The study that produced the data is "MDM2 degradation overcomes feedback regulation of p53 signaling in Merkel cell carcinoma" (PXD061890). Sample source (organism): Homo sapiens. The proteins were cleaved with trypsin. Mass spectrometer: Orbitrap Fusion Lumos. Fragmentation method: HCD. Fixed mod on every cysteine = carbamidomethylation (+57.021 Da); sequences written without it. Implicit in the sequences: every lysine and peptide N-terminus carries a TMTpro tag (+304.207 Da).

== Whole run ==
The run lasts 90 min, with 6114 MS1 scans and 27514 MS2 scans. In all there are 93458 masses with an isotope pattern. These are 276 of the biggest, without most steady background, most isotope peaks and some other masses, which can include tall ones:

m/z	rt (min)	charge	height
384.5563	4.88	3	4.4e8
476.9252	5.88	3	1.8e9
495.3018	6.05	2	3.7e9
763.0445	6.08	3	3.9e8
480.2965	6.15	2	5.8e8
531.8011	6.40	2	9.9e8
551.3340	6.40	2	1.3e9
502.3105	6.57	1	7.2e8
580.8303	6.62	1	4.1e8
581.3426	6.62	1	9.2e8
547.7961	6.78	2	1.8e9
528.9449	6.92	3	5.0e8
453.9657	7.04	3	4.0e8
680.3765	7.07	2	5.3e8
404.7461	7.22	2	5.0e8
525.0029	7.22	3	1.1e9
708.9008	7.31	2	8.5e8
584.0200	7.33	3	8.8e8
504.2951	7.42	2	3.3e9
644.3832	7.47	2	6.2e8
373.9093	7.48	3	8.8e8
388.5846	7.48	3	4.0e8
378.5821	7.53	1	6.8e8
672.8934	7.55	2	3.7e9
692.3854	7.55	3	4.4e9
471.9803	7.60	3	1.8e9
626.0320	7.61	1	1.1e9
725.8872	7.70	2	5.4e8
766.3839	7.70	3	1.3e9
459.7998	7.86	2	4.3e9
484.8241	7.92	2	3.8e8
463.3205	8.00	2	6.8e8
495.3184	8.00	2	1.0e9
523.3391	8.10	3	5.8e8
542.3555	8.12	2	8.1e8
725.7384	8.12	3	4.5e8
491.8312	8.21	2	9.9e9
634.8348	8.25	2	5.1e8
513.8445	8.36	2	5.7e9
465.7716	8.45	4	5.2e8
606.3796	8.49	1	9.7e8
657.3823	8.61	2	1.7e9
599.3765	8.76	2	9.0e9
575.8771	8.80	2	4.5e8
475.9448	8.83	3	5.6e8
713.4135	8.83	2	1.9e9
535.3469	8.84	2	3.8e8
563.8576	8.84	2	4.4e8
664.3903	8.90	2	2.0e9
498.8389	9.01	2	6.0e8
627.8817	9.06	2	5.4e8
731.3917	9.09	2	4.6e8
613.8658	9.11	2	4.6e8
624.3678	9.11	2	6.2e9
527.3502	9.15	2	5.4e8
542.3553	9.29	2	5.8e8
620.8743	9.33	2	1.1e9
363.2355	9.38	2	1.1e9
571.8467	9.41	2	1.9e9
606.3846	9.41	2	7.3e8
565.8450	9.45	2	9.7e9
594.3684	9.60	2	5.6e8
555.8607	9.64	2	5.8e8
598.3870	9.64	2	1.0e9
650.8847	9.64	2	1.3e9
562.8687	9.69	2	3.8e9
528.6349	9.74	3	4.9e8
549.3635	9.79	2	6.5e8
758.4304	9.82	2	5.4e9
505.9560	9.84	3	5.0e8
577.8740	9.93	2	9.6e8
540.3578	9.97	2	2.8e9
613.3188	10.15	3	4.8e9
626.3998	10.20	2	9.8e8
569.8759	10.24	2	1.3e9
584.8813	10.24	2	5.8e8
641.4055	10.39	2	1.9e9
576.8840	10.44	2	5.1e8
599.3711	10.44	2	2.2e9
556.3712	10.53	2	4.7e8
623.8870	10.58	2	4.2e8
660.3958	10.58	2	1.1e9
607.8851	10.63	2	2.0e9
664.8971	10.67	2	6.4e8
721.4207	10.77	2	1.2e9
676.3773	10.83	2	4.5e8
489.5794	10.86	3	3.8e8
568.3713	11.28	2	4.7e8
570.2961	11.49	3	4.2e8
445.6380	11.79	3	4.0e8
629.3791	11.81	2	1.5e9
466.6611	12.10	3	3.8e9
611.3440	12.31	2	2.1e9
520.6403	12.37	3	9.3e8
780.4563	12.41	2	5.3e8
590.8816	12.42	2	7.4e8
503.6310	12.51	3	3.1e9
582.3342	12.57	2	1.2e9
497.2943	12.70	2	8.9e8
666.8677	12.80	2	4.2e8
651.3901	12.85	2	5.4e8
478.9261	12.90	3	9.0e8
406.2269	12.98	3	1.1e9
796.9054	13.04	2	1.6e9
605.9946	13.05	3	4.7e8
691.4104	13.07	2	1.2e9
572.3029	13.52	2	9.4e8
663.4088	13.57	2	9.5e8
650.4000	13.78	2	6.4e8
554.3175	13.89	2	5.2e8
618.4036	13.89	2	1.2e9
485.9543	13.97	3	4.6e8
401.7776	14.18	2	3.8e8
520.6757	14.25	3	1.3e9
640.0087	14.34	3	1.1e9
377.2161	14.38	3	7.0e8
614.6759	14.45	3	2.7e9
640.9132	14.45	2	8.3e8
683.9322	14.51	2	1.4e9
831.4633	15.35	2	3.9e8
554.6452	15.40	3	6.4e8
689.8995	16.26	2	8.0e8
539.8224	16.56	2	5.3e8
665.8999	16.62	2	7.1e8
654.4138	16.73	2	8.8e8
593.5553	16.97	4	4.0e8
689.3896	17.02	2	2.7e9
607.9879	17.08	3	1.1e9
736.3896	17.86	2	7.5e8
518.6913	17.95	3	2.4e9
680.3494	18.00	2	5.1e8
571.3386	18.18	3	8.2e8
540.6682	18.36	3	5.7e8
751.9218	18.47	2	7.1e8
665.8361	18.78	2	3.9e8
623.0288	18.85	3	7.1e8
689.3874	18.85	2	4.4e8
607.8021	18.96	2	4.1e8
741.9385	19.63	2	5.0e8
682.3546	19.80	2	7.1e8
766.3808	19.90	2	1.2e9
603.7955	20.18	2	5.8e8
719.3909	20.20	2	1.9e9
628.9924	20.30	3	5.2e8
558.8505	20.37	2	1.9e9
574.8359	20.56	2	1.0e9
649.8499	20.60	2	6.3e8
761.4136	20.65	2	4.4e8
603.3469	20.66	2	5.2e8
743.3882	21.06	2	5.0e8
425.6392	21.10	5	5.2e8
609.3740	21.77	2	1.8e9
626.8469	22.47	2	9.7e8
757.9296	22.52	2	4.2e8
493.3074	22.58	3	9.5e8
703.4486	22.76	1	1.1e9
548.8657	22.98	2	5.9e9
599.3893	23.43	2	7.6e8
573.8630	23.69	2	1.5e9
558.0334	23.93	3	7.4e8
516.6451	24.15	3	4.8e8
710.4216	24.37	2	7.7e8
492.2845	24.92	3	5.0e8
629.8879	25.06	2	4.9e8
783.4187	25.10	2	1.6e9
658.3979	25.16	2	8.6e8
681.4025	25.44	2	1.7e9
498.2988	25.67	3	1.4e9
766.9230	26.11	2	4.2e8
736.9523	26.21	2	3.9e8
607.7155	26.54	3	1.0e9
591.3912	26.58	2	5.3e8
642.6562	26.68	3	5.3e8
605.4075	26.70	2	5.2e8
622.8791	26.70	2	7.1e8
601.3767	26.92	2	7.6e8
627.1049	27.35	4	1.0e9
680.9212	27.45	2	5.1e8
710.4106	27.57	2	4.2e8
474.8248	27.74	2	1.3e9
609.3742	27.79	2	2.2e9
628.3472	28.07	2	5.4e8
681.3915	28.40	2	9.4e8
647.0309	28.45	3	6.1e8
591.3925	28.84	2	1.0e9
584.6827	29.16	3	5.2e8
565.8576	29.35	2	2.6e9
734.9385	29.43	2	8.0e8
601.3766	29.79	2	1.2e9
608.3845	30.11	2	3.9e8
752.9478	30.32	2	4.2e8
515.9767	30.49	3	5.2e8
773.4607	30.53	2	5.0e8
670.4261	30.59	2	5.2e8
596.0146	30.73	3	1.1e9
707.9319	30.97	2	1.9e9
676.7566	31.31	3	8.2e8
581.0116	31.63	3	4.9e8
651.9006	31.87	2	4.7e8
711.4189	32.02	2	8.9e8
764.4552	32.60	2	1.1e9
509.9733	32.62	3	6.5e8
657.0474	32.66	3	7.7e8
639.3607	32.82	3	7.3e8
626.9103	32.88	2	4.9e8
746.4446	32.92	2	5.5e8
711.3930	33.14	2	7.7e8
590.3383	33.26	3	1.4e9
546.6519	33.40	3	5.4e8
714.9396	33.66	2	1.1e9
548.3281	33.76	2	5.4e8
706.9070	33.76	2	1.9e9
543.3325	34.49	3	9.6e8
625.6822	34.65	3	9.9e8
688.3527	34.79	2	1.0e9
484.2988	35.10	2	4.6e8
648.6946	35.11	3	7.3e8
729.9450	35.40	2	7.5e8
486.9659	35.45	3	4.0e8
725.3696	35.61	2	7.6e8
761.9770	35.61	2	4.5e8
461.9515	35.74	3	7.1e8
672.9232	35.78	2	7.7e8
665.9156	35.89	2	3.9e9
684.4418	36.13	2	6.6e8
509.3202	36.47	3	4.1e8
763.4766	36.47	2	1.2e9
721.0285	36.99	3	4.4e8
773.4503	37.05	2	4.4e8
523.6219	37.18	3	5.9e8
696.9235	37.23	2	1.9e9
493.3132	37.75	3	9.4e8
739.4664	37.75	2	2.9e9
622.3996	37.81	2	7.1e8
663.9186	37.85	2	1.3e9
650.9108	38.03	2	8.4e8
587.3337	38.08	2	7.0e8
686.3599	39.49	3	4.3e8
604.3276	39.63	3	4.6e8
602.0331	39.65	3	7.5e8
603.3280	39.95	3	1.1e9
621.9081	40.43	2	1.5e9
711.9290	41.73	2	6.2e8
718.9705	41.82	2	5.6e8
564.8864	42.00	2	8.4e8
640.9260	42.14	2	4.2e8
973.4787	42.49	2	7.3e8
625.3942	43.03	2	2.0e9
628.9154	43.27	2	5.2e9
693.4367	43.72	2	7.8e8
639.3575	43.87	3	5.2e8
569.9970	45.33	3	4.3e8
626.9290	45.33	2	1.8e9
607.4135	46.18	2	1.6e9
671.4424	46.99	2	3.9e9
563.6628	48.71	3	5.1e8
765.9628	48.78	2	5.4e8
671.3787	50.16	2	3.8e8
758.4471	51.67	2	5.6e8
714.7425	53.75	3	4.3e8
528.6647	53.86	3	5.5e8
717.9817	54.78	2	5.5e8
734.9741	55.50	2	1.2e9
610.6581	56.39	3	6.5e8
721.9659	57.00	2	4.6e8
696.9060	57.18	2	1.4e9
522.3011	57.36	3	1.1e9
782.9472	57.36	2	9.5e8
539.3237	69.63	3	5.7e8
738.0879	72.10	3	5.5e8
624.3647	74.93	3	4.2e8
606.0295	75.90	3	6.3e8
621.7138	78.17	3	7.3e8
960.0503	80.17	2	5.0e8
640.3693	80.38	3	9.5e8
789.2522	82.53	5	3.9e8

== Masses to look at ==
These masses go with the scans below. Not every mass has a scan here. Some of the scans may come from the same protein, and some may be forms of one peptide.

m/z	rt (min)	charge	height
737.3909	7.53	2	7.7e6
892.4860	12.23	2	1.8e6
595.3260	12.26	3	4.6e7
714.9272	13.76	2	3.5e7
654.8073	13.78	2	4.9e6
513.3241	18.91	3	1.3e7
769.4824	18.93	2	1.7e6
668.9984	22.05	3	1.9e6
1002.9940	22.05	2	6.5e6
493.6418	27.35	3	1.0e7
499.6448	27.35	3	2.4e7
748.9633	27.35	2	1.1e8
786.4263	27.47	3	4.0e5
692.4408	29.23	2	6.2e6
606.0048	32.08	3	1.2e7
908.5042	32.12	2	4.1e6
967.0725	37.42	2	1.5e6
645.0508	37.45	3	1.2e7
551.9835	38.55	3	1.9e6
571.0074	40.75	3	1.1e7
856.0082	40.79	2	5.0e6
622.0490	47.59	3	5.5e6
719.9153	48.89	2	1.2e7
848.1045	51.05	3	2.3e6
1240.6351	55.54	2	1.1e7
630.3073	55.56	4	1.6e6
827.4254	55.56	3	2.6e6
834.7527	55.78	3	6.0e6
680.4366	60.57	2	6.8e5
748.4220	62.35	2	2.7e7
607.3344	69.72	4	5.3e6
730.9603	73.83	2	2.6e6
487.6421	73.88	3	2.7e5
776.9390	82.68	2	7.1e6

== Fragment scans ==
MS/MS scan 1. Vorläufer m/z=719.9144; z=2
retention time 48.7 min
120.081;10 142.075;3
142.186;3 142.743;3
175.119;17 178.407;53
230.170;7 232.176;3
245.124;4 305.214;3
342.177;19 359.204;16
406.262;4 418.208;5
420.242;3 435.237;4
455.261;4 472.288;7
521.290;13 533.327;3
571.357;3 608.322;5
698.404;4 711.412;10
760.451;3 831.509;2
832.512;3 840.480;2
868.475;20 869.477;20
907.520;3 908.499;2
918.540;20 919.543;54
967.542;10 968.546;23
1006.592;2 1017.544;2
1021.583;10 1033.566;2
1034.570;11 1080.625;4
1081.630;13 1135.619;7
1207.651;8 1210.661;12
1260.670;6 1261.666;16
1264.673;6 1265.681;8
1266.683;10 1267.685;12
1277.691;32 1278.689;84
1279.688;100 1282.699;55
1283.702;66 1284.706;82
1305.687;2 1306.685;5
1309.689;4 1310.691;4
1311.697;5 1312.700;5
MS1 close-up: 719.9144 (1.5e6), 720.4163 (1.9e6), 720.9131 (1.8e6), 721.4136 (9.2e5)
Assignments:
175.119  y1
359.204  y3
472.288  y4
571.357  y5
831.509  y7
918.540  y8
1033.566  y9
406.262  b1
521.290  b2
608.322  b3
868.475  b5
967.542  b6
1080.625  b7
245.124  y2-17
342.177  y3-17
455.261  y4-17
840.480  a5
120.081  imm. F
305.214  intact tag
869.477  b5 M+1
First choice: TDSLFVLPSR, almost certain
Likely interfering peptide: DIVQFVPYR (2+, m/z 720.91): y3 435.237, b2 533.327, b4 760.451, b5 907.520, y7 908.499, b6 1006.592, y8 1021.583

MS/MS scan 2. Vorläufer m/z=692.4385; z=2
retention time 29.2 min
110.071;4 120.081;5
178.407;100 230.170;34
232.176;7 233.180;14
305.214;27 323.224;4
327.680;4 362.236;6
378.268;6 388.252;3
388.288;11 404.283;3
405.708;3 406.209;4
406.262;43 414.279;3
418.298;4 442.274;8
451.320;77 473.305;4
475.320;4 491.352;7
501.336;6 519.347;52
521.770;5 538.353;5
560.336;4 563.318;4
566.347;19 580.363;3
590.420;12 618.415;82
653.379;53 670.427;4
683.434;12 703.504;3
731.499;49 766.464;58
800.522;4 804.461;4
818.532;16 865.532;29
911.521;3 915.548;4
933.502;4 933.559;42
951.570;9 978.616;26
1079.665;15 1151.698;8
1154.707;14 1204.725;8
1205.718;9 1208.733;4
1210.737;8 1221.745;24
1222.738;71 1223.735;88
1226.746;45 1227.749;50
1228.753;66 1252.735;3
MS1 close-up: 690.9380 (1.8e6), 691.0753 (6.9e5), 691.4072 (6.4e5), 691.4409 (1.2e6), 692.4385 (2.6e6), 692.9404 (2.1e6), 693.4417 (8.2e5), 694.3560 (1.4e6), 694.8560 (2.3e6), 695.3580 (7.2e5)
Assignments:
451.320  y1
566.347  y2
653.379  y3
766.464  y4
865.532  y5
978.616  y6
406.262  b1
519.347  b2
618.415  b3
731.499  b4
818.532  b5
933.559  b6
501.336  b2-18
800.522  b5-18
915.548  b6-18
378.268  a1
491.352  a2
590.420  a3
703.504  a4
683.434  p-18^2
305.214  intact tag
First choice: TLVLSDK, highly likely

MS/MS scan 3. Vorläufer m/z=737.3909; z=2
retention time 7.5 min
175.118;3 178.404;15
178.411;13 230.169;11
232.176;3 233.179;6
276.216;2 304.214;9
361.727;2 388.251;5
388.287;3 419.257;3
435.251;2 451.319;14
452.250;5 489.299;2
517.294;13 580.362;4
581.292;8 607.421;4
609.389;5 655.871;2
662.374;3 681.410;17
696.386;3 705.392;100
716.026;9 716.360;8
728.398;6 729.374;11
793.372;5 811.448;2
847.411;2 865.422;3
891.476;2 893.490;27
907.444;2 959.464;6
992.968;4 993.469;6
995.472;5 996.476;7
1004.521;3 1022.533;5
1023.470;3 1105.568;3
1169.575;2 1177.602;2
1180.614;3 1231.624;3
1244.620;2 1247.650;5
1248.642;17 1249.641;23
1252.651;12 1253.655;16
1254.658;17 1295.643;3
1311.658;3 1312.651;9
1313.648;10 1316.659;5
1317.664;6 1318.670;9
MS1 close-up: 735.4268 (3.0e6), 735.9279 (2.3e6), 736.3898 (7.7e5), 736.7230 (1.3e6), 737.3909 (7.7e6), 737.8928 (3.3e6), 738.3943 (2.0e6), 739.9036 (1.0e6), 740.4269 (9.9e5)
Assignments:
451.319  y1
580.362  y2
681.410  y3
893.490  y5
1022.533  y6
452.250  b1
581.292  b2
793.372  b4
1023.470  b6
1004.521  y6-18
517.294  b2-64
729.374  b4-64
959.464  b6-64
995.472  a6
705.392  p-64^2
First choice: M[+15.9949]EPDTEK, almost certain

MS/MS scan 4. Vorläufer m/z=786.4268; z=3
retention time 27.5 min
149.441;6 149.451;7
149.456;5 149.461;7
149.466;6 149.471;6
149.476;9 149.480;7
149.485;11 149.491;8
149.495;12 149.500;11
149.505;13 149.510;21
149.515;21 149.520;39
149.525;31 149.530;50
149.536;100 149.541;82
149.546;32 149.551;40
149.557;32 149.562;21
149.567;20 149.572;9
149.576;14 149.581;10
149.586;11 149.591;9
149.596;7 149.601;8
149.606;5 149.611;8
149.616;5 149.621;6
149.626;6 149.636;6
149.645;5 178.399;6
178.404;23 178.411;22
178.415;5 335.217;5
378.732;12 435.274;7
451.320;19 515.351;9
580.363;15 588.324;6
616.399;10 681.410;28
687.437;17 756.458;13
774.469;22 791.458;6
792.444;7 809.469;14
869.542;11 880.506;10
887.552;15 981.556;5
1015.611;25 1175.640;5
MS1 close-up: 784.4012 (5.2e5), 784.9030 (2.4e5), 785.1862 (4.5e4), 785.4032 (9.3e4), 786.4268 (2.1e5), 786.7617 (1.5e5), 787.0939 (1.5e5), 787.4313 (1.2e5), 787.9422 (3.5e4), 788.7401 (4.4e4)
Assignments:
451.320  y1
580.363  y2
681.410  y3
809.469  y4
880.506  y5
981.556  y6
515.351  b2
616.399  b3
687.437  b4
774.469  b5
887.552  b6
1015.611  b7
1175.640  b8
791.458  y4-18
792.444  y4-17
756.458  b5-18
869.542  b6-18
First choice: PLTASLQCNSTAQTEK, almost certain

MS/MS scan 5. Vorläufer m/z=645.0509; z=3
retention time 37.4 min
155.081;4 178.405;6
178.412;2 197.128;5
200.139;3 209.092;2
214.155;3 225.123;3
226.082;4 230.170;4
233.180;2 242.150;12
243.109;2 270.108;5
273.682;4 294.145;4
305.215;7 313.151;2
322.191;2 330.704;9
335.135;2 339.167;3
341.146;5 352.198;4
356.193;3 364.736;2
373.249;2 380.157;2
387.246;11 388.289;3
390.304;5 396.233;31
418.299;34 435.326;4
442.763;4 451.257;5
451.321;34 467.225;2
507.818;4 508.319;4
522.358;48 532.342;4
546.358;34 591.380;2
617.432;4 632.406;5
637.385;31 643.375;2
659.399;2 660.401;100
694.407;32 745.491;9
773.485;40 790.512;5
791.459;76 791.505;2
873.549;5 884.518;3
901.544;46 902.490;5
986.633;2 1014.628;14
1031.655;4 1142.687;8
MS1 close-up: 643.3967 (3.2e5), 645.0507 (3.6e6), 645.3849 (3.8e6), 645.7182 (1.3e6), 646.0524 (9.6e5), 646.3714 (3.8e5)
Assignments:
451.321  y1
522.358  y2
637.385  y3
694.407  y4
791.459  y5
396.233  y5^2
418.299  b1
546.358  b2
660.401  b3
773.485  b4
901.544  b5
1014.628  b6
1142.687  b7
902.490  y6-17
643.375  b3-17
884.518  b5-17
390.304  a1
632.406  a3
745.491  a4
873.549  a5
986.633  a6
155.081  int PG
214.155  int LQ-28
242.150  int LQ
243.109  int QN
270.108  int PGN[+0.9840]
341.146  int PGN[+0.9840]A
356.193  int QNL
305.215  intact tag
First choice: LQNLQLQPGN[+0.9840]AK, almost certain

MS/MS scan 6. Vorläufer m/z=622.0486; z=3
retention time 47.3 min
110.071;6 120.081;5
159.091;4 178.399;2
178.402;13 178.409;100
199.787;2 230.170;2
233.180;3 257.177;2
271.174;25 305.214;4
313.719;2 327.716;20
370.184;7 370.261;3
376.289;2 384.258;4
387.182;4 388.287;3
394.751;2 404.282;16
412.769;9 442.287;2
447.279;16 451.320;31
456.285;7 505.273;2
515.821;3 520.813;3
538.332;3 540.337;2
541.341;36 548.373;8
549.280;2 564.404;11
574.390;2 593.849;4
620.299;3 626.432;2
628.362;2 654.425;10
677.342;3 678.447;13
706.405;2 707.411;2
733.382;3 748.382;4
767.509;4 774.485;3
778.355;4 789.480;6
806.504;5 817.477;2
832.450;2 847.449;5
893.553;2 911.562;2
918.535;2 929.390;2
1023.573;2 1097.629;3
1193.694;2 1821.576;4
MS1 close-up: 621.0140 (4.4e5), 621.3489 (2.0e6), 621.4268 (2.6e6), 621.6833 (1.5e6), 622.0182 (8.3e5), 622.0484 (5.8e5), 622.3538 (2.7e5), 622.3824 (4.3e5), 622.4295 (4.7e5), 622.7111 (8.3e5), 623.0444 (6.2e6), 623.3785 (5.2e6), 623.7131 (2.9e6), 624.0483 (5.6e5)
Assignments:
451.320  y1
564.404  y2
678.447  y3
806.504  y4
1097.629  y7
404.282  b1
541.341  b2
271.174  b2^2
654.425  b3
327.716  b3^2
767.509  b4
384.258  b4^2
412.769  b5^2
911.562  b6
456.285  b6^2
593.849  b8^2
707.411  b10^2
789.480  y4-17
1023.573  y6-17
1193.694  y8-17
893.553  b6-18
447.279  b6-18^2
376.289  a1
626.432  a3
110.071  imm. H
120.081  imm. F
305.214  intact tag
First choice: VHILGSFQNIK, almost certain

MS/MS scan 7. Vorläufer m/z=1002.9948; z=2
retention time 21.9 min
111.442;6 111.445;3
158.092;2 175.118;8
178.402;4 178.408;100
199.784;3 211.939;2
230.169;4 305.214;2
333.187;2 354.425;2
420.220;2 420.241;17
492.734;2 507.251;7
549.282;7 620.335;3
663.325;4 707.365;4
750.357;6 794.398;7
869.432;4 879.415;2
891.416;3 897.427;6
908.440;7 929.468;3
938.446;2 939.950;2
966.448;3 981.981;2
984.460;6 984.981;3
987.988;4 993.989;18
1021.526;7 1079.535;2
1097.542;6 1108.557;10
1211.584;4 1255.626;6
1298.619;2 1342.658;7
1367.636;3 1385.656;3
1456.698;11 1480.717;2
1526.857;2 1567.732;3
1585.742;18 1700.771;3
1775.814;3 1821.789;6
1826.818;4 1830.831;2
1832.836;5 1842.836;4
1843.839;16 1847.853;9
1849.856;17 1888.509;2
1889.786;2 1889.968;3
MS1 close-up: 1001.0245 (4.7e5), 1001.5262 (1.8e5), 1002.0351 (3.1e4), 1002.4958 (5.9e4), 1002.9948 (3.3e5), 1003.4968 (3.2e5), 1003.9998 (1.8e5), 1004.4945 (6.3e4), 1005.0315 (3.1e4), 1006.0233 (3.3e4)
Assignments:
175.118  y1
333.187  y3
420.220  y4
507.251  y5
620.335  y6
707.365  y7
794.398  y8
908.440  y9
1021.526  y10
1108.557  y11
1255.626  y12
1342.658  y13
1456.698  y14
420.241  b1
549.282  b2
663.325  b3
750.357  b4
897.427  b5
984.460  b6
1097.542  b7
1211.584  b8
1298.619  b9
1385.656  b10
158.092  y1-17
891.416  y9-17
879.415  b5-18
966.448  b6-18
1079.535  b7-18
1367.636  b10-18
1480.717  b11-18
869.432  a5
993.989  p-18^2
305.214  intact tag
First choice: DENSFSLNSSISSSAR, almost certain

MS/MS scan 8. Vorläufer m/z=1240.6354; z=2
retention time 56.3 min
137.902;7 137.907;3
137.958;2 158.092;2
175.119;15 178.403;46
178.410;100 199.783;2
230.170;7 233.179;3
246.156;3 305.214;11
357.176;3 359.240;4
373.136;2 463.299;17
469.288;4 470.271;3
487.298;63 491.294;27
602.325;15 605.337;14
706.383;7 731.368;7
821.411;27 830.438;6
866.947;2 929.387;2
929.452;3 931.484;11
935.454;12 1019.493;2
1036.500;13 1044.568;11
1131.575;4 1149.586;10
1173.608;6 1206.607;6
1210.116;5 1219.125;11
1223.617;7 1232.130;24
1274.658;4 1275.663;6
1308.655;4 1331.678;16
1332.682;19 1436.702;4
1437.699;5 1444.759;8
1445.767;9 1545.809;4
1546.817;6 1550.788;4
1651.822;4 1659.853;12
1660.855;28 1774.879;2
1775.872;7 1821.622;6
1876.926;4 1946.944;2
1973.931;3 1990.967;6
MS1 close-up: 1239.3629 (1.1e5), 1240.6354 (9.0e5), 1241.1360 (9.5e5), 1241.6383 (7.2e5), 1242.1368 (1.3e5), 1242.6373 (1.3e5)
Assignments:
175.119  y1
246.156  y2
359.240  y3
487.298  y4
602.325  y5
731.368  y6
830.438  y7
931.484  y8
1044.568  y9
1173.608  y10
1274.658  y11
1331.678  y12
1444.759  y13
1545.809  y14
1659.853  y15
1774.879  y16
491.294  b1
605.337  b2
706.383  b3
821.411  b4
935.454  b5
1036.500  b6
1149.586  b7
1206.607  b8
1436.702  b10
158.092  y1-17
469.288  y4-18
470.271  y4-17
1131.575  b7-18
463.299  a1
1232.130  p-17^2
357.176  int DQL
373.136  int EDQ
305.214  intact tag
1275.663  y11 M+1
1332.682  y12 M+1
1437.699  b10 M+1
1445.767  y13 M+1
1546.817  y14 M+1
First choice: WNTDNTLGTEITVEDQLAR, almost certain

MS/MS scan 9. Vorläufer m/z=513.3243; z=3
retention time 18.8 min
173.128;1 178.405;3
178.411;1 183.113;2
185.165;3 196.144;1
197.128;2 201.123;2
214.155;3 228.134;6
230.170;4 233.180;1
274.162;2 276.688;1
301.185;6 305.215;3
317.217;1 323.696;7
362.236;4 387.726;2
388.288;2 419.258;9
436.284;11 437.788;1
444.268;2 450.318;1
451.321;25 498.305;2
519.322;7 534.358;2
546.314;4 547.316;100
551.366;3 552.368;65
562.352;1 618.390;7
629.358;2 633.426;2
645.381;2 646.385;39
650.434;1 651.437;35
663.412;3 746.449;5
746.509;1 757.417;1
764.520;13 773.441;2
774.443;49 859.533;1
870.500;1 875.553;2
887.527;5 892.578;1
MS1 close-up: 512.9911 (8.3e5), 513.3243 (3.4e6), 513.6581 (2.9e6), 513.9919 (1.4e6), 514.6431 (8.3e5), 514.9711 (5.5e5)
Assignments:
451.321  y1
552.368  y2
276.688  y2^2
651.437  y3
764.520  y4
892.578  y5
362.236  b1
419.258  b2
547.316  b3
646.385  b4
774.443  b5
887.527  b6
534.358  y2-18
633.426  y3-18
317.217  y3-18^2
746.509  y4-18
875.553  y5-17
437.788  y5-18^2
629.358  b4-17
757.417  b5-17
870.500  b6-17
519.322  a3
618.390  a4
746.449  a5
859.533  a6
173.128  int VT-28
183.113  int VT-18
201.123  int VT
228.134  int QV
305.215  intact tag
First choice: GGQVQIVTK, almost certain

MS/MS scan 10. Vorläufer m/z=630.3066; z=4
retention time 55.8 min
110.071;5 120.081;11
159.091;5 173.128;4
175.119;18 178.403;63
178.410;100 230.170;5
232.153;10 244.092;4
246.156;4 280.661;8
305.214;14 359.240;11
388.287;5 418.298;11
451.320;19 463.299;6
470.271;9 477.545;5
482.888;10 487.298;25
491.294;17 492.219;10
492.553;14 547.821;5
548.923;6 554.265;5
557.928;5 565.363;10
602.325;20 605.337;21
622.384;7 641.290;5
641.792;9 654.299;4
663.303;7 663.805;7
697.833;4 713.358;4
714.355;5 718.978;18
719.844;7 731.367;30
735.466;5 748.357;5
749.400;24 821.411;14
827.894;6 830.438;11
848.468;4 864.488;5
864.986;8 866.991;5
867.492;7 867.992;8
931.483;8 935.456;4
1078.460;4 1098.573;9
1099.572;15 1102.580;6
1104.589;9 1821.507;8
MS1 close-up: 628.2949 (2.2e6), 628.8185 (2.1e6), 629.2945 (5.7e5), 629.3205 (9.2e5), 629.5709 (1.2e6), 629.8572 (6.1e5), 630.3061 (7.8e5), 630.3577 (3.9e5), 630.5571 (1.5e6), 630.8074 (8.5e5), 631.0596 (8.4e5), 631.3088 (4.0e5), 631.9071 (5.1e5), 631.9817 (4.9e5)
Compared with scan 8, the neutral mass is about 37.94 Da heavier. The peaks in common include scan 8's y1, y2, y3, y4, y5, y6, y7 and y8.
Assignments:
175.119  y1
246.156  y2
359.240  y3
487.298  y4
602.325  y5
731.367  y6
830.438  y7
931.483  y8
491.294  b1
605.337  b2
821.411  b4
935.456  b5
470.271  y4-17
713.358  y6-18
463.299  a1
159.091  imm. W
305.214  intact tag
First choice: WNTDNTLGTEITVEDQLAR, carrying a calcium ion in place of two protons (+37.947 Da) at an undetermined site, highly likely

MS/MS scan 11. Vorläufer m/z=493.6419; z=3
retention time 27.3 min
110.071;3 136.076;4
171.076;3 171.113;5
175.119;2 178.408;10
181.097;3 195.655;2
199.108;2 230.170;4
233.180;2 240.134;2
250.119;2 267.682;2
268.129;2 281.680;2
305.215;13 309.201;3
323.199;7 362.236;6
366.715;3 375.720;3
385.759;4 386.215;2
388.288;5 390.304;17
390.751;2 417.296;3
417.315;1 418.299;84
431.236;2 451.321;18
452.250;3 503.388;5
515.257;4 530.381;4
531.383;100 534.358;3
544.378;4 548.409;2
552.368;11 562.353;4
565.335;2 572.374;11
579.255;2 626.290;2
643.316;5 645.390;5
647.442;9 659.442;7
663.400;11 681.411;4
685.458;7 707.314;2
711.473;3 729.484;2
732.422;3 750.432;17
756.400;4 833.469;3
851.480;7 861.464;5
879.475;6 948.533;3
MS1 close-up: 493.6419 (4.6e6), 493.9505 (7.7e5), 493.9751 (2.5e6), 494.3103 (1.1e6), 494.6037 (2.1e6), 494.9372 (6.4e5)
Assignments:
451.321  y1
552.368  y2
681.411  y3
750.432  y4
375.720  y4^2
851.480  y5
948.533  y6
418.299  b1
531.383  b2
729.484  b4
534.358  y2-18
267.682  y2-18^2
663.400  y3-18
732.422  y4-18
366.715  y4-18^2
833.469  y5-18
711.473  b4-18
390.304  a1
503.388  a2
171.076  int TS[-18.0106]
171.113  int PT-28
181.097  int PT-18
199.108  int PT
250.119  int PTS[-18.0106]-18
268.129  int PTS[-18.0106]
305.215  intact tag
First choice: ILPTS[-18.0106]ETK, about even; or ILPTSE[-18.0106]TK, less likely; or ILPTSET[-18.0106]K, less likely

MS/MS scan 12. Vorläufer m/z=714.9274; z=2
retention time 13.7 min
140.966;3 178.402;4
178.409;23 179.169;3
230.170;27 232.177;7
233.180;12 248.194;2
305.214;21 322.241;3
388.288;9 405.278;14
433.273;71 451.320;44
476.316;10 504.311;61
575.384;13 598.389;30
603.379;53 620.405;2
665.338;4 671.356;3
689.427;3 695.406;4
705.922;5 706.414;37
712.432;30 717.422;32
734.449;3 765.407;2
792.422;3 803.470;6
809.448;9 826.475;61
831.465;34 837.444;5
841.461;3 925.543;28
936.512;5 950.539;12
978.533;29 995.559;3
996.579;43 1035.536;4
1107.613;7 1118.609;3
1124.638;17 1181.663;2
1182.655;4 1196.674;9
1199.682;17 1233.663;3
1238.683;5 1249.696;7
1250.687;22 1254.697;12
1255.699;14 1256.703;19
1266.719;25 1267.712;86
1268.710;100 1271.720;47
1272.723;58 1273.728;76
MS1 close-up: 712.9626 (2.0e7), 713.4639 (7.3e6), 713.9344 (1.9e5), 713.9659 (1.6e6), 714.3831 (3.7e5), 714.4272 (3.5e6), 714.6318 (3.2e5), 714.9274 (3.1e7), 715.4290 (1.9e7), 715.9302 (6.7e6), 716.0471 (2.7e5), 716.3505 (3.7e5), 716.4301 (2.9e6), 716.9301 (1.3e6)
Assignments:
451.320  y1
598.389  y2
712.432  y3
826.475  y4
925.543  y5
996.579  y6
433.273  b1
504.311  b2
603.379  b3
717.422  b4
831.465  b5
978.533  b6
695.406  y3-17
809.448  y4-17
405.278  a1
476.316  a2
575.384  a3
689.427  a4
803.470  a5
950.539  a6
705.922  p-18^2
706.414  p-17^2
305.214  intact tag
First choice: QAVNNFK, almost certain

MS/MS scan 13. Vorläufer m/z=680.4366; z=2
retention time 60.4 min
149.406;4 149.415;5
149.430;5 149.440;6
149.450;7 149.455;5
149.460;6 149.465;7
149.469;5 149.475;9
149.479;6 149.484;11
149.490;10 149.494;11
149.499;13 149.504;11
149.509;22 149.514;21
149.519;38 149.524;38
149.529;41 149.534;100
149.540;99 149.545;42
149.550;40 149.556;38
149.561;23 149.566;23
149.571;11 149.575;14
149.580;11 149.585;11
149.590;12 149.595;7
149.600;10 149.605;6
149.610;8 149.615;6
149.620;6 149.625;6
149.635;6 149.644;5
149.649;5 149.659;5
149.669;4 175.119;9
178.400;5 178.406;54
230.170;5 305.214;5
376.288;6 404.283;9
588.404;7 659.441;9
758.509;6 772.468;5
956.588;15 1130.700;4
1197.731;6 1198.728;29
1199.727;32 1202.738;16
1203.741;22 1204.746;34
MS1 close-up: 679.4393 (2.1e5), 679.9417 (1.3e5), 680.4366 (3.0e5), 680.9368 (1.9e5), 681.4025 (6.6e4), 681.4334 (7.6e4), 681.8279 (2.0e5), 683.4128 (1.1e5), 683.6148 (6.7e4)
Assignments:
175.119  y1
772.468  y7
956.588  y9
404.283  b1
588.404  b3
659.441  b4
758.509  b5
376.288  a1
305.214  intact tag
First choice: VALAVSLNLR, highly likely

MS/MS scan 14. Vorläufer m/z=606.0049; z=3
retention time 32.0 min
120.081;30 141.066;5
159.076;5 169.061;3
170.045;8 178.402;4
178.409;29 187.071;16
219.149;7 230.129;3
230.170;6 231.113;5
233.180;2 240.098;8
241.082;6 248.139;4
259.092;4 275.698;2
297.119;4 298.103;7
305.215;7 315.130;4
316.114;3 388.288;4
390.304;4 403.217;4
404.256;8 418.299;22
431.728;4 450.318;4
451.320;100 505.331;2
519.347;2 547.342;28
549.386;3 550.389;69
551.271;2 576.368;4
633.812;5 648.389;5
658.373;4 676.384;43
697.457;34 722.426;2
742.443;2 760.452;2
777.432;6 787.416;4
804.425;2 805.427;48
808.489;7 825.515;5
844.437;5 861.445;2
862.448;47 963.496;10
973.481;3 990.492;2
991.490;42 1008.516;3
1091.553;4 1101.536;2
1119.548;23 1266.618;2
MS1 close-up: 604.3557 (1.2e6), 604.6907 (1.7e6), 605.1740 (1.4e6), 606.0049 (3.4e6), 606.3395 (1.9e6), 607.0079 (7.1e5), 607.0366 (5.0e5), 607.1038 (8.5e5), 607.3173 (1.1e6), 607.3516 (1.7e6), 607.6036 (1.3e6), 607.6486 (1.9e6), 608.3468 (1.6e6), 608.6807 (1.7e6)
Assignments:
451.320  y1
550.389  y2
275.698  y2^2
697.457  y3
825.515  y4
418.299  b1
547.342  b2
676.384  b3
805.427  b4
862.448  b5
991.490  b6
1119.548  b7
1266.618  b8
808.489  y4-17
658.373  b3-18
787.416  b4-18
844.437  b5-18
973.481  b6-18
1101.536  b7-18
390.304  a1
519.347  a2
648.389  a3
777.432  a4
963.496  a6
1091.553  a7
159.076  int EG-28
169.061  int EG-18
187.071  int EG
241.082  int EE-18
259.092  int EE
297.119  int GEQ-18
298.103  int EEG-18
315.130  int GEQ
316.114  int EEG
120.081  imm. F
305.215  intact tag
First choice: LEEEGEQFVK, almost certain

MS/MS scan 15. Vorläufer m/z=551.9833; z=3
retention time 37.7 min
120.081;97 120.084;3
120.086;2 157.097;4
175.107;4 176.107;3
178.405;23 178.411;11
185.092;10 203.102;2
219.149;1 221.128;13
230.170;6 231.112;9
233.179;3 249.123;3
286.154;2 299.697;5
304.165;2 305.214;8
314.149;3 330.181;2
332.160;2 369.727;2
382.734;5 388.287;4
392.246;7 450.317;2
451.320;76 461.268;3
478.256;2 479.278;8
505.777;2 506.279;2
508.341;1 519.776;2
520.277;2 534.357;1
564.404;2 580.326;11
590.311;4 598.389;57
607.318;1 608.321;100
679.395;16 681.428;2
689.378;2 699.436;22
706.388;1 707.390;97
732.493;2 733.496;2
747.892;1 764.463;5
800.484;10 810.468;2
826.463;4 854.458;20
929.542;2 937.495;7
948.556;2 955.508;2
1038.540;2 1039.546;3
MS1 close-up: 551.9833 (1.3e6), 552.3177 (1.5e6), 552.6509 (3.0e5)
Assignments:
451.320  y1
598.389  y2
299.697  y2^2
699.436  y3
800.484  y4
392.246  b1
479.278  b2
608.321  b3
707.390  b4
854.458  b5
955.508  b6
681.428  y3-18
929.542  y5-18
461.268  b2-18
590.311  b3-18
689.378  b4-18
937.495  b6-18
1038.540  b7-18
580.326  a3
679.395  a4
826.463  a5
175.107  int TT-28
185.092  int TT-18
203.102  int TT
221.128  int FT-28
231.112  int FT-18
249.123  int FT
120.081  imm. F
305.214  intact tag
First choice: SSEVFTTFK, almost certain

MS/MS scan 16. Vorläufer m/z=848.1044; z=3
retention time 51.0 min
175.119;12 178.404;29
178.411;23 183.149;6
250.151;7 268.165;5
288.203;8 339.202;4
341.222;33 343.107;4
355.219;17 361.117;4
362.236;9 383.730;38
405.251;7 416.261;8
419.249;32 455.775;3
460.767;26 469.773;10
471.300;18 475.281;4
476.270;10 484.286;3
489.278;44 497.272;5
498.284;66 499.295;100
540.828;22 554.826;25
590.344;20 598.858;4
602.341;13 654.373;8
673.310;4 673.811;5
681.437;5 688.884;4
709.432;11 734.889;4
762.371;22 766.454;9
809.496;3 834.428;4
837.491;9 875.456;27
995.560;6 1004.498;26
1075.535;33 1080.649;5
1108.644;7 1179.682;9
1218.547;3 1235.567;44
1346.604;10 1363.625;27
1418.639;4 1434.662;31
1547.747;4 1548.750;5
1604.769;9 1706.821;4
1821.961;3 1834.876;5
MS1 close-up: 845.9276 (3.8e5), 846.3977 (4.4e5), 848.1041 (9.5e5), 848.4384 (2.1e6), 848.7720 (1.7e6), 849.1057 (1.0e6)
Assignments:
175.119  y1
288.203  y2
416.261  y3
602.341  y4
762.371  y5
875.456  y6
1004.498  y7
1075.535  y8
1235.567  y9
1363.625  y10
1434.662  y11
1547.747  y12
1604.769  y13
362.236  b1
499.295  b2
250.151  b2^2
709.432  b4
355.219  b4^2
766.454  b5
383.730  b5^2
837.491  b6
419.249  b6^2
469.773  b7^2
995.560  b8
498.284  b8^2
1108.644  b9
554.826  b9^2
1179.682  b10
590.344  b10^2
654.373  b11^2
834.428  b14^2
1218.547  y9-17
1346.604  y10-17
673.310  y10-18^2
460.767  b7-18^2
489.278  b8-18^2
471.300  a2
681.437  a4
809.496  a6
1080.649  a9
268.165  int PLG
339.202  int PLGA
343.107  int CAE-18
361.117  int CAE
497.272  int PLGATG
673.811  y10-18^2 M+1
1548.750  y12 M+1
First choice: GHPLGATGLAQCAELCWQLR, almost certain

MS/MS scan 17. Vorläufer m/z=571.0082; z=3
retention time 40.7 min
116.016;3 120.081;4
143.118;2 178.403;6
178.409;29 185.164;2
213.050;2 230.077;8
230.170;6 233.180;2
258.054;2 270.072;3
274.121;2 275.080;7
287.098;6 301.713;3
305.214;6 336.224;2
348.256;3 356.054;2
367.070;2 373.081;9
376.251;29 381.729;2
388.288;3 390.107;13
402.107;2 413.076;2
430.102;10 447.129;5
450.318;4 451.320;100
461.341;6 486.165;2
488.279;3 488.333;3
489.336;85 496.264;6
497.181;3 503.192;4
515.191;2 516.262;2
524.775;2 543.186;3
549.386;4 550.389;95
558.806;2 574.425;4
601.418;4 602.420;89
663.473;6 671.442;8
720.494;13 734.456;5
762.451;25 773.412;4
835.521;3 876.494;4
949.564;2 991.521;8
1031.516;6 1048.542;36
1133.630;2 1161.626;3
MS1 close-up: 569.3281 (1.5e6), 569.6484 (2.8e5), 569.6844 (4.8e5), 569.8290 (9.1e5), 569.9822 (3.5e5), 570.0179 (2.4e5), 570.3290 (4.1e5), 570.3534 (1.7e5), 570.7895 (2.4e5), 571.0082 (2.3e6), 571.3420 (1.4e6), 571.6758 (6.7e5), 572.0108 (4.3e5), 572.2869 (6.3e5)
Assignments:
451.320  y1
550.389  y2
663.473  y3
720.494  y4
835.521  y5
949.564  y6
376.251  b1
489.336  b2
602.420  b3
762.451  b4
876.494  b5
991.521  b6
1048.542  b7
1161.626  b8
1031.516  b7-17
348.256  a1
461.341  a2
574.425  a3
734.456  a4
1133.630  a8
230.077  int ND
274.121  int LC
275.080  int CN
287.098  int NDG
390.107  int CND
447.129  int CNDG
503.192  int LCND
305.214  intact tag
First choice: AILCNDGLVK, almost certain

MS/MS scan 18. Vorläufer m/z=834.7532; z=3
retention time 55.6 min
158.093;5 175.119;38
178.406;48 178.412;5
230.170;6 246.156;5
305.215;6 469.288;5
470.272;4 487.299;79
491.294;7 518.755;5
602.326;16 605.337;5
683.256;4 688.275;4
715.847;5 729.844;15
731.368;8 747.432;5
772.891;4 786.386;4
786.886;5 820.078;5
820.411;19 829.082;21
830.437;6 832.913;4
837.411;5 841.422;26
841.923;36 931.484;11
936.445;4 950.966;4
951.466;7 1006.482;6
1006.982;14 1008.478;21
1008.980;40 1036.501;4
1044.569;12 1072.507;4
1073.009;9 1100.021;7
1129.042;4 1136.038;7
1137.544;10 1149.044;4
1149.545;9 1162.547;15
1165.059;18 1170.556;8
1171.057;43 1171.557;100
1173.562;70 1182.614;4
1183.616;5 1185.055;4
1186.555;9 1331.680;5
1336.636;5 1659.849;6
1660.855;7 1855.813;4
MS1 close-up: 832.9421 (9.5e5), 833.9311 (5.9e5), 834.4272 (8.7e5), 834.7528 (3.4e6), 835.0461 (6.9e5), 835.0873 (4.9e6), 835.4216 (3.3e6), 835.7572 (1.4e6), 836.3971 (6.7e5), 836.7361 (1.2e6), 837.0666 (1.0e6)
Against scan 8, this peptide measures about 21.98 Da heavier. Recurring here: that scan's y4, y5, y6, y7, y8, y9, y12 and y15.
Assignments:
175.119  y1
246.156  y2
487.299  y4
602.326  y5
731.368  y6
830.437  y7
931.484  y8
1044.569  y9
1331.680  y12
1659.849  y15
1006.482  y18^2
491.294  b1
605.337  b2
158.093  y1-17
469.288  y4-18
470.272  y4-17
829.082  p-17^3
305.215  intact tag
1006.982  y18^2 M+1
1660.855  y15 M+1
First choice: WNTDNTLGTEITVEDQLAR with a sodium ion in place of a proton (+21.982 Da); the site is not settled, highly likely

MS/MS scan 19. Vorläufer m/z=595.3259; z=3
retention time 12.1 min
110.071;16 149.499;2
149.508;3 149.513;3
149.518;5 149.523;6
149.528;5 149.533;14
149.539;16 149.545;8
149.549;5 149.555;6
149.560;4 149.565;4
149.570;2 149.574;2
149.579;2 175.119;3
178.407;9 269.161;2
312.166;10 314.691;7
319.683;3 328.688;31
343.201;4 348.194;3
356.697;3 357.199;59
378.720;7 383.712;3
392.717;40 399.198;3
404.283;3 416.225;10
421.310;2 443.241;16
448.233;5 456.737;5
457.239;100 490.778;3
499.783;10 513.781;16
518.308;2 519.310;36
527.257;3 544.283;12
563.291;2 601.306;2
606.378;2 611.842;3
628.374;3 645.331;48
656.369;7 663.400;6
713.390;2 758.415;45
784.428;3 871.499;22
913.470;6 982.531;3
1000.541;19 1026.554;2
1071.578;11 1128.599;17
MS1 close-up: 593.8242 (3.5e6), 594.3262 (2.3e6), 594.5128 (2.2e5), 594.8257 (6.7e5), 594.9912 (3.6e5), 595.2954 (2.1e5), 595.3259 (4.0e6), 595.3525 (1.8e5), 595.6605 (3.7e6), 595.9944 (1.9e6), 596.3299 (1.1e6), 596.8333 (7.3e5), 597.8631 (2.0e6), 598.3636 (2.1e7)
Assignments:
175.119  y1
416.225  y4
544.283  y5
645.331  y6
758.415  y7
871.499  y8
1000.541  y9
1071.578  y10
1128.599  y11
404.283  b1
519.310  b2
656.369  b3
328.688  b3^2
713.390  b4
357.199  b4^2
784.428  b5
392.717  b5^2
913.470  b6
457.239  b6^2
1026.554  b7
513.781  b7^2
312.166  y3-17
399.198  y4-17
527.257  y5-17
982.531  y9-18
319.683  b3-18^2
348.194  b4-18^2
383.712  b5-18^2
448.233  b6-18^2
611.842  b9-18^2
628.374  a3
110.071  imm. H
First choice: VDHGAEIITQSPGR, almost certain

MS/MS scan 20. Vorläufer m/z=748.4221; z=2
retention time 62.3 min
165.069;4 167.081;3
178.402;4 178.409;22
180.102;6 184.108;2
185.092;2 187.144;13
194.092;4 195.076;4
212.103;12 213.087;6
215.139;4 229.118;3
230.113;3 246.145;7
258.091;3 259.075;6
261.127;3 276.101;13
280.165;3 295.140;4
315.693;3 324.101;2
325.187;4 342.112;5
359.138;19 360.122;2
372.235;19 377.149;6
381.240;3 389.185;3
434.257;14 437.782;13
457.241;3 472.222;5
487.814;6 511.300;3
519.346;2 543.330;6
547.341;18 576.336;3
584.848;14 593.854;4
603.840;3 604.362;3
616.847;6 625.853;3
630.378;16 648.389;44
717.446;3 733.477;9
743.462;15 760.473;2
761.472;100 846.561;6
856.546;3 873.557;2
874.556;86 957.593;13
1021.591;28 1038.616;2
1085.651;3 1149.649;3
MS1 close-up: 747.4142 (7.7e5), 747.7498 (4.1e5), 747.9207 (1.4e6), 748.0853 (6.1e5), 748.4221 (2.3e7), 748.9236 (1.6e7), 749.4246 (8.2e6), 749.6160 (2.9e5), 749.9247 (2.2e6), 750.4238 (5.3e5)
Assignments:
246.145  y2
434.257  b1
547.341  b2
648.389  b3
761.472  b4
874.556  b5
1021.591  b6
1149.649  b7
229.118  y2-17
457.241  y4-18
630.378  b3-18
743.462  b4-18
856.546  b5-18
957.593  b6-64
1085.651  b7-64
519.346  a2
733.477  a4
846.561  a5
187.144  int IT-28
212.103  int QT-18
215.139  int IT
230.113  int QT
261.127  int LM[+15.9949]
276.101  int M[+15.9949]Q
359.138  int M[+15.9949]QT-18
377.149  int M[+15.9949]QT
389.185  int LM[+15.9949]Q
First choice: EITLLM[+15.9949]QTLN, almost certain

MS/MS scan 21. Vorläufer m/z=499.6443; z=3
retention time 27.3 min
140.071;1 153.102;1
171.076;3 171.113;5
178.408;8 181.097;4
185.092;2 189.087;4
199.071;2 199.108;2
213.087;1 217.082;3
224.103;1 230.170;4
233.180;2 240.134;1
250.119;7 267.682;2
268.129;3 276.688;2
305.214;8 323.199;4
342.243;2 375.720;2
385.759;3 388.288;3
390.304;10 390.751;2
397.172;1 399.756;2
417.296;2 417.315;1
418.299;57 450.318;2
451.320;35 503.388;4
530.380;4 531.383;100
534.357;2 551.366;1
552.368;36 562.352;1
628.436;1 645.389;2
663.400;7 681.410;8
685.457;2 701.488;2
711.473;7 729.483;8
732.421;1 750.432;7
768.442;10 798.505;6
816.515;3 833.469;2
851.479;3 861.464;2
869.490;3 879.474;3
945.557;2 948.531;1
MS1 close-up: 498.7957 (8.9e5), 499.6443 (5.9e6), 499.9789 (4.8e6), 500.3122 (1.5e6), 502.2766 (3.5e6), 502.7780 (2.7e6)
Assignments:
451.320  y1
552.368  y2
276.688  y2^2
681.410  y3
768.442  y4
869.490  y5
418.299  b1
531.383  b2
628.436  b3
729.483  b4
816.515  b5
945.557  b6
534.357  y2-18
267.682  y2-18^2
663.400  y3-18
750.432  y4-18
375.720  y4-18^2
851.479  y5-18
948.531  y6-18
711.473  b4-18
798.505  b5-18
390.304  a1
503.388  a2
701.488  a4
171.076  int TS-18
171.113  int PT-28
181.097  int PT-18
189.087  int TS
199.071  int SE-18
199.108  int PT
217.082  int SE
305.214  intact tag
First choice: ILPTSETK, almost certain

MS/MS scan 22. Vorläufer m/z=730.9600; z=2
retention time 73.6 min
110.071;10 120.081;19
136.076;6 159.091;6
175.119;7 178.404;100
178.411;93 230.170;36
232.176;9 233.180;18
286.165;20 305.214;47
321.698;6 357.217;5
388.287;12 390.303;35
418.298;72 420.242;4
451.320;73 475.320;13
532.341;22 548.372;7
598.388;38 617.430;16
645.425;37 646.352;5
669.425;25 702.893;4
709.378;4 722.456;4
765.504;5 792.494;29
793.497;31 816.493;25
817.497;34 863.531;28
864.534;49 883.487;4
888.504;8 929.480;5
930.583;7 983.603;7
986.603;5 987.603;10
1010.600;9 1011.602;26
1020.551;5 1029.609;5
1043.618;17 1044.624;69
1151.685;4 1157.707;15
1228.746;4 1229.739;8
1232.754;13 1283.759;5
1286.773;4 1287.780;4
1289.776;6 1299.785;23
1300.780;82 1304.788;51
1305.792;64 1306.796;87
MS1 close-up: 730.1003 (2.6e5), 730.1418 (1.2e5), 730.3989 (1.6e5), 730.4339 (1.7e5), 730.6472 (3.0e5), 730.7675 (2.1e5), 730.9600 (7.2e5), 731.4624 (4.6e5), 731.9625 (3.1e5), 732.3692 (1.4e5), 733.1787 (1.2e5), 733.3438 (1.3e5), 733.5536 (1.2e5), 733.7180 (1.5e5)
Assignments:
451.320  y1
598.388  y2
669.425  y3
816.493  y4
986.603  y6
1043.618  y7
418.298  b1
475.320  b2
532.341  b3
645.425  b4
792.494  b5
863.531  b6
1010.600  b7
390.303  a1
617.430  a4
120.081  imm. F
305.214  intact tag
First choice: IGGIFAFK, almost certain

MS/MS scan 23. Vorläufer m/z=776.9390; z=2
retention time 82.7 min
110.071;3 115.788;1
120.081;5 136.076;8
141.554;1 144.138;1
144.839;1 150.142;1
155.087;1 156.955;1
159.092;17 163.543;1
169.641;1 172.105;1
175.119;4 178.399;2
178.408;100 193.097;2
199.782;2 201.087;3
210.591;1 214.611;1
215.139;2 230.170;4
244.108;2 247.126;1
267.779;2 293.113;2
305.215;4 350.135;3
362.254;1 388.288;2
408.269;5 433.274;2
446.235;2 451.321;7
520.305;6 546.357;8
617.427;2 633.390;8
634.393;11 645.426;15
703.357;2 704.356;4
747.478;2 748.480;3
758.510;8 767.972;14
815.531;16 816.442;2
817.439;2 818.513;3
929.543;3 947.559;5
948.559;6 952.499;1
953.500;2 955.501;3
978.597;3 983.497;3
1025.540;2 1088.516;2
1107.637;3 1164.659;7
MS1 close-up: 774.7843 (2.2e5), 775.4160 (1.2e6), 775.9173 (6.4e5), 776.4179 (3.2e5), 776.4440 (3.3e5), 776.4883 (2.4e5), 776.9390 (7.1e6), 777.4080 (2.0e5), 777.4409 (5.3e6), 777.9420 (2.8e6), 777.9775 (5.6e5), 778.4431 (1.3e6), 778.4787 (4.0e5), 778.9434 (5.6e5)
Assignments:
446.235  y4
433.274  b2
546.357  b3
645.426  b4
758.510  b5
815.531  b6
978.597  b7
1107.637  b8
1164.659  b9
617.427  a4
350.135  int GYE
136.076  imm. Y
159.092  imm. W
305.215  intact tag
First choice: GALVLGYEGWLA, almost certain

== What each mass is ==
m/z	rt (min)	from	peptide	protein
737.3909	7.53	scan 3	M[+15.9949]EPDTEK	RBBP6
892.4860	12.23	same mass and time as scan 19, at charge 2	VDHGAEIITQSPGR	MAP2
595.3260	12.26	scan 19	VDHGAEIITQSPGR	MAP2
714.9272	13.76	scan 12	QAVNNFK	RBBP6
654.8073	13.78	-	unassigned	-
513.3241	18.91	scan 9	GGQVQIVTK	MAP2
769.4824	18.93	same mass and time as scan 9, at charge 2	GGQVQIVTK	MAP2
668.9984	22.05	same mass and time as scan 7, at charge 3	DENSFSLNSSISSSAR	MAP2
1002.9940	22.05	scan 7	DENSFSLNSSISSSAR	MAP2
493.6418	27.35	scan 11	ILPTS[-18.0106]ETK (site uncertain)	SON
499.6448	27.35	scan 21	ILPTSETK	SON
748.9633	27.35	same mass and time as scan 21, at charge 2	ILPTSETK	SON
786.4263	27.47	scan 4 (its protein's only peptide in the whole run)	PLTASLQCNSTAQTEK	CGGBP1 (rests on one peptide)
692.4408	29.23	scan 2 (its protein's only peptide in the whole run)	TLVLSDK	KMT2C (rests on one peptide)
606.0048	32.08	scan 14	LEEEGEQFVK	SCP2
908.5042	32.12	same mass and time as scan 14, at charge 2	LEEEGEQFVK	SCP2
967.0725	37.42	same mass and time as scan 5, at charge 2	LQNLQLQPGN[+0.9840]AK	SCP2
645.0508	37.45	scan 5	LQNLQLQPGN[+0.9840]AK	SCP2
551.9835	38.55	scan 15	SSEVFTTFK	TXLNA
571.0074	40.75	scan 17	AILCNDGLVK	PICK1
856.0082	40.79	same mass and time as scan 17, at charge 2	AILCNDGLVK	PICK1
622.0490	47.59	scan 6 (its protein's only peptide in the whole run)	VHILGSFQNIK	PNO1 (rests on one peptide)
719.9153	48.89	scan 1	TDSLFVLPSR	RBBP6
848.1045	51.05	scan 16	GHPLGATGLAQCAELCWQLR	SCP2
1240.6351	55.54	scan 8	WNTDNTLGTEITVEDQLAR	VDAC1
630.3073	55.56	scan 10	WNTDNTLGTEITVEDQLAR, carrying a calcium ion in place of two protons (+37.947 Da) at an undetermined site	VDAC1
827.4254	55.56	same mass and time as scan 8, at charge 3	WNTDNTLGTEITVEDQLAR	VDAC1
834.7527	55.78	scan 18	WNTDNTLGTEITVEDQLAR + a sodium ion in place of a proton (+21.982 Da) (site open)	VDAC1
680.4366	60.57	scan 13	VALAVSLNLR	MVK
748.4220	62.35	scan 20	EITLLM[+15.9949]QTLN	TXLNA
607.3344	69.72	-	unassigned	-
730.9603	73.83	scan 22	IGGIFAFK	SCP2
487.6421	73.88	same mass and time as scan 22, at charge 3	IGGIFAFK	SCP2
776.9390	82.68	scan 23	GALVLGYEGWLA	VDAC1

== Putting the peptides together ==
- Scans 1, 3 and 12: 3 peptides of E3 ubiquitin-protein ligase RBBP6 (RBBP6, Q7Z6E9). These scans cover residues 317-323, 971-980 and 1184-1190 of its 1792 residues.
- Scans 5, 14, 16 and 22: 4 peptides of Sterol carrier protein 2 (SCP2, P22307). These scans cover residues 354-373, 444-453, 455-462 and 535-546 of its 547 residues.
- Scans 7, 9 and 19: 3 peptides of Microtubule-associated protein 2 (MAP2, P11137). These scans cover residues 1559-1574, 1689-1697 and 1772-1785 of its 1827 residues.
- Scans 8, 10, 18 and 23: 2 peptides of Non-selective voltage-gated ion channel VDAC1 (VDAC1, P21796). These scans cover residues 75-93 and 140-151 of its 283 residues.
- Scans 15 and 20: 2 peptides of Alpha-taxilin (TXLNA, P40222). These scans cover residues 171-180 and 404-412 of its 546 residues.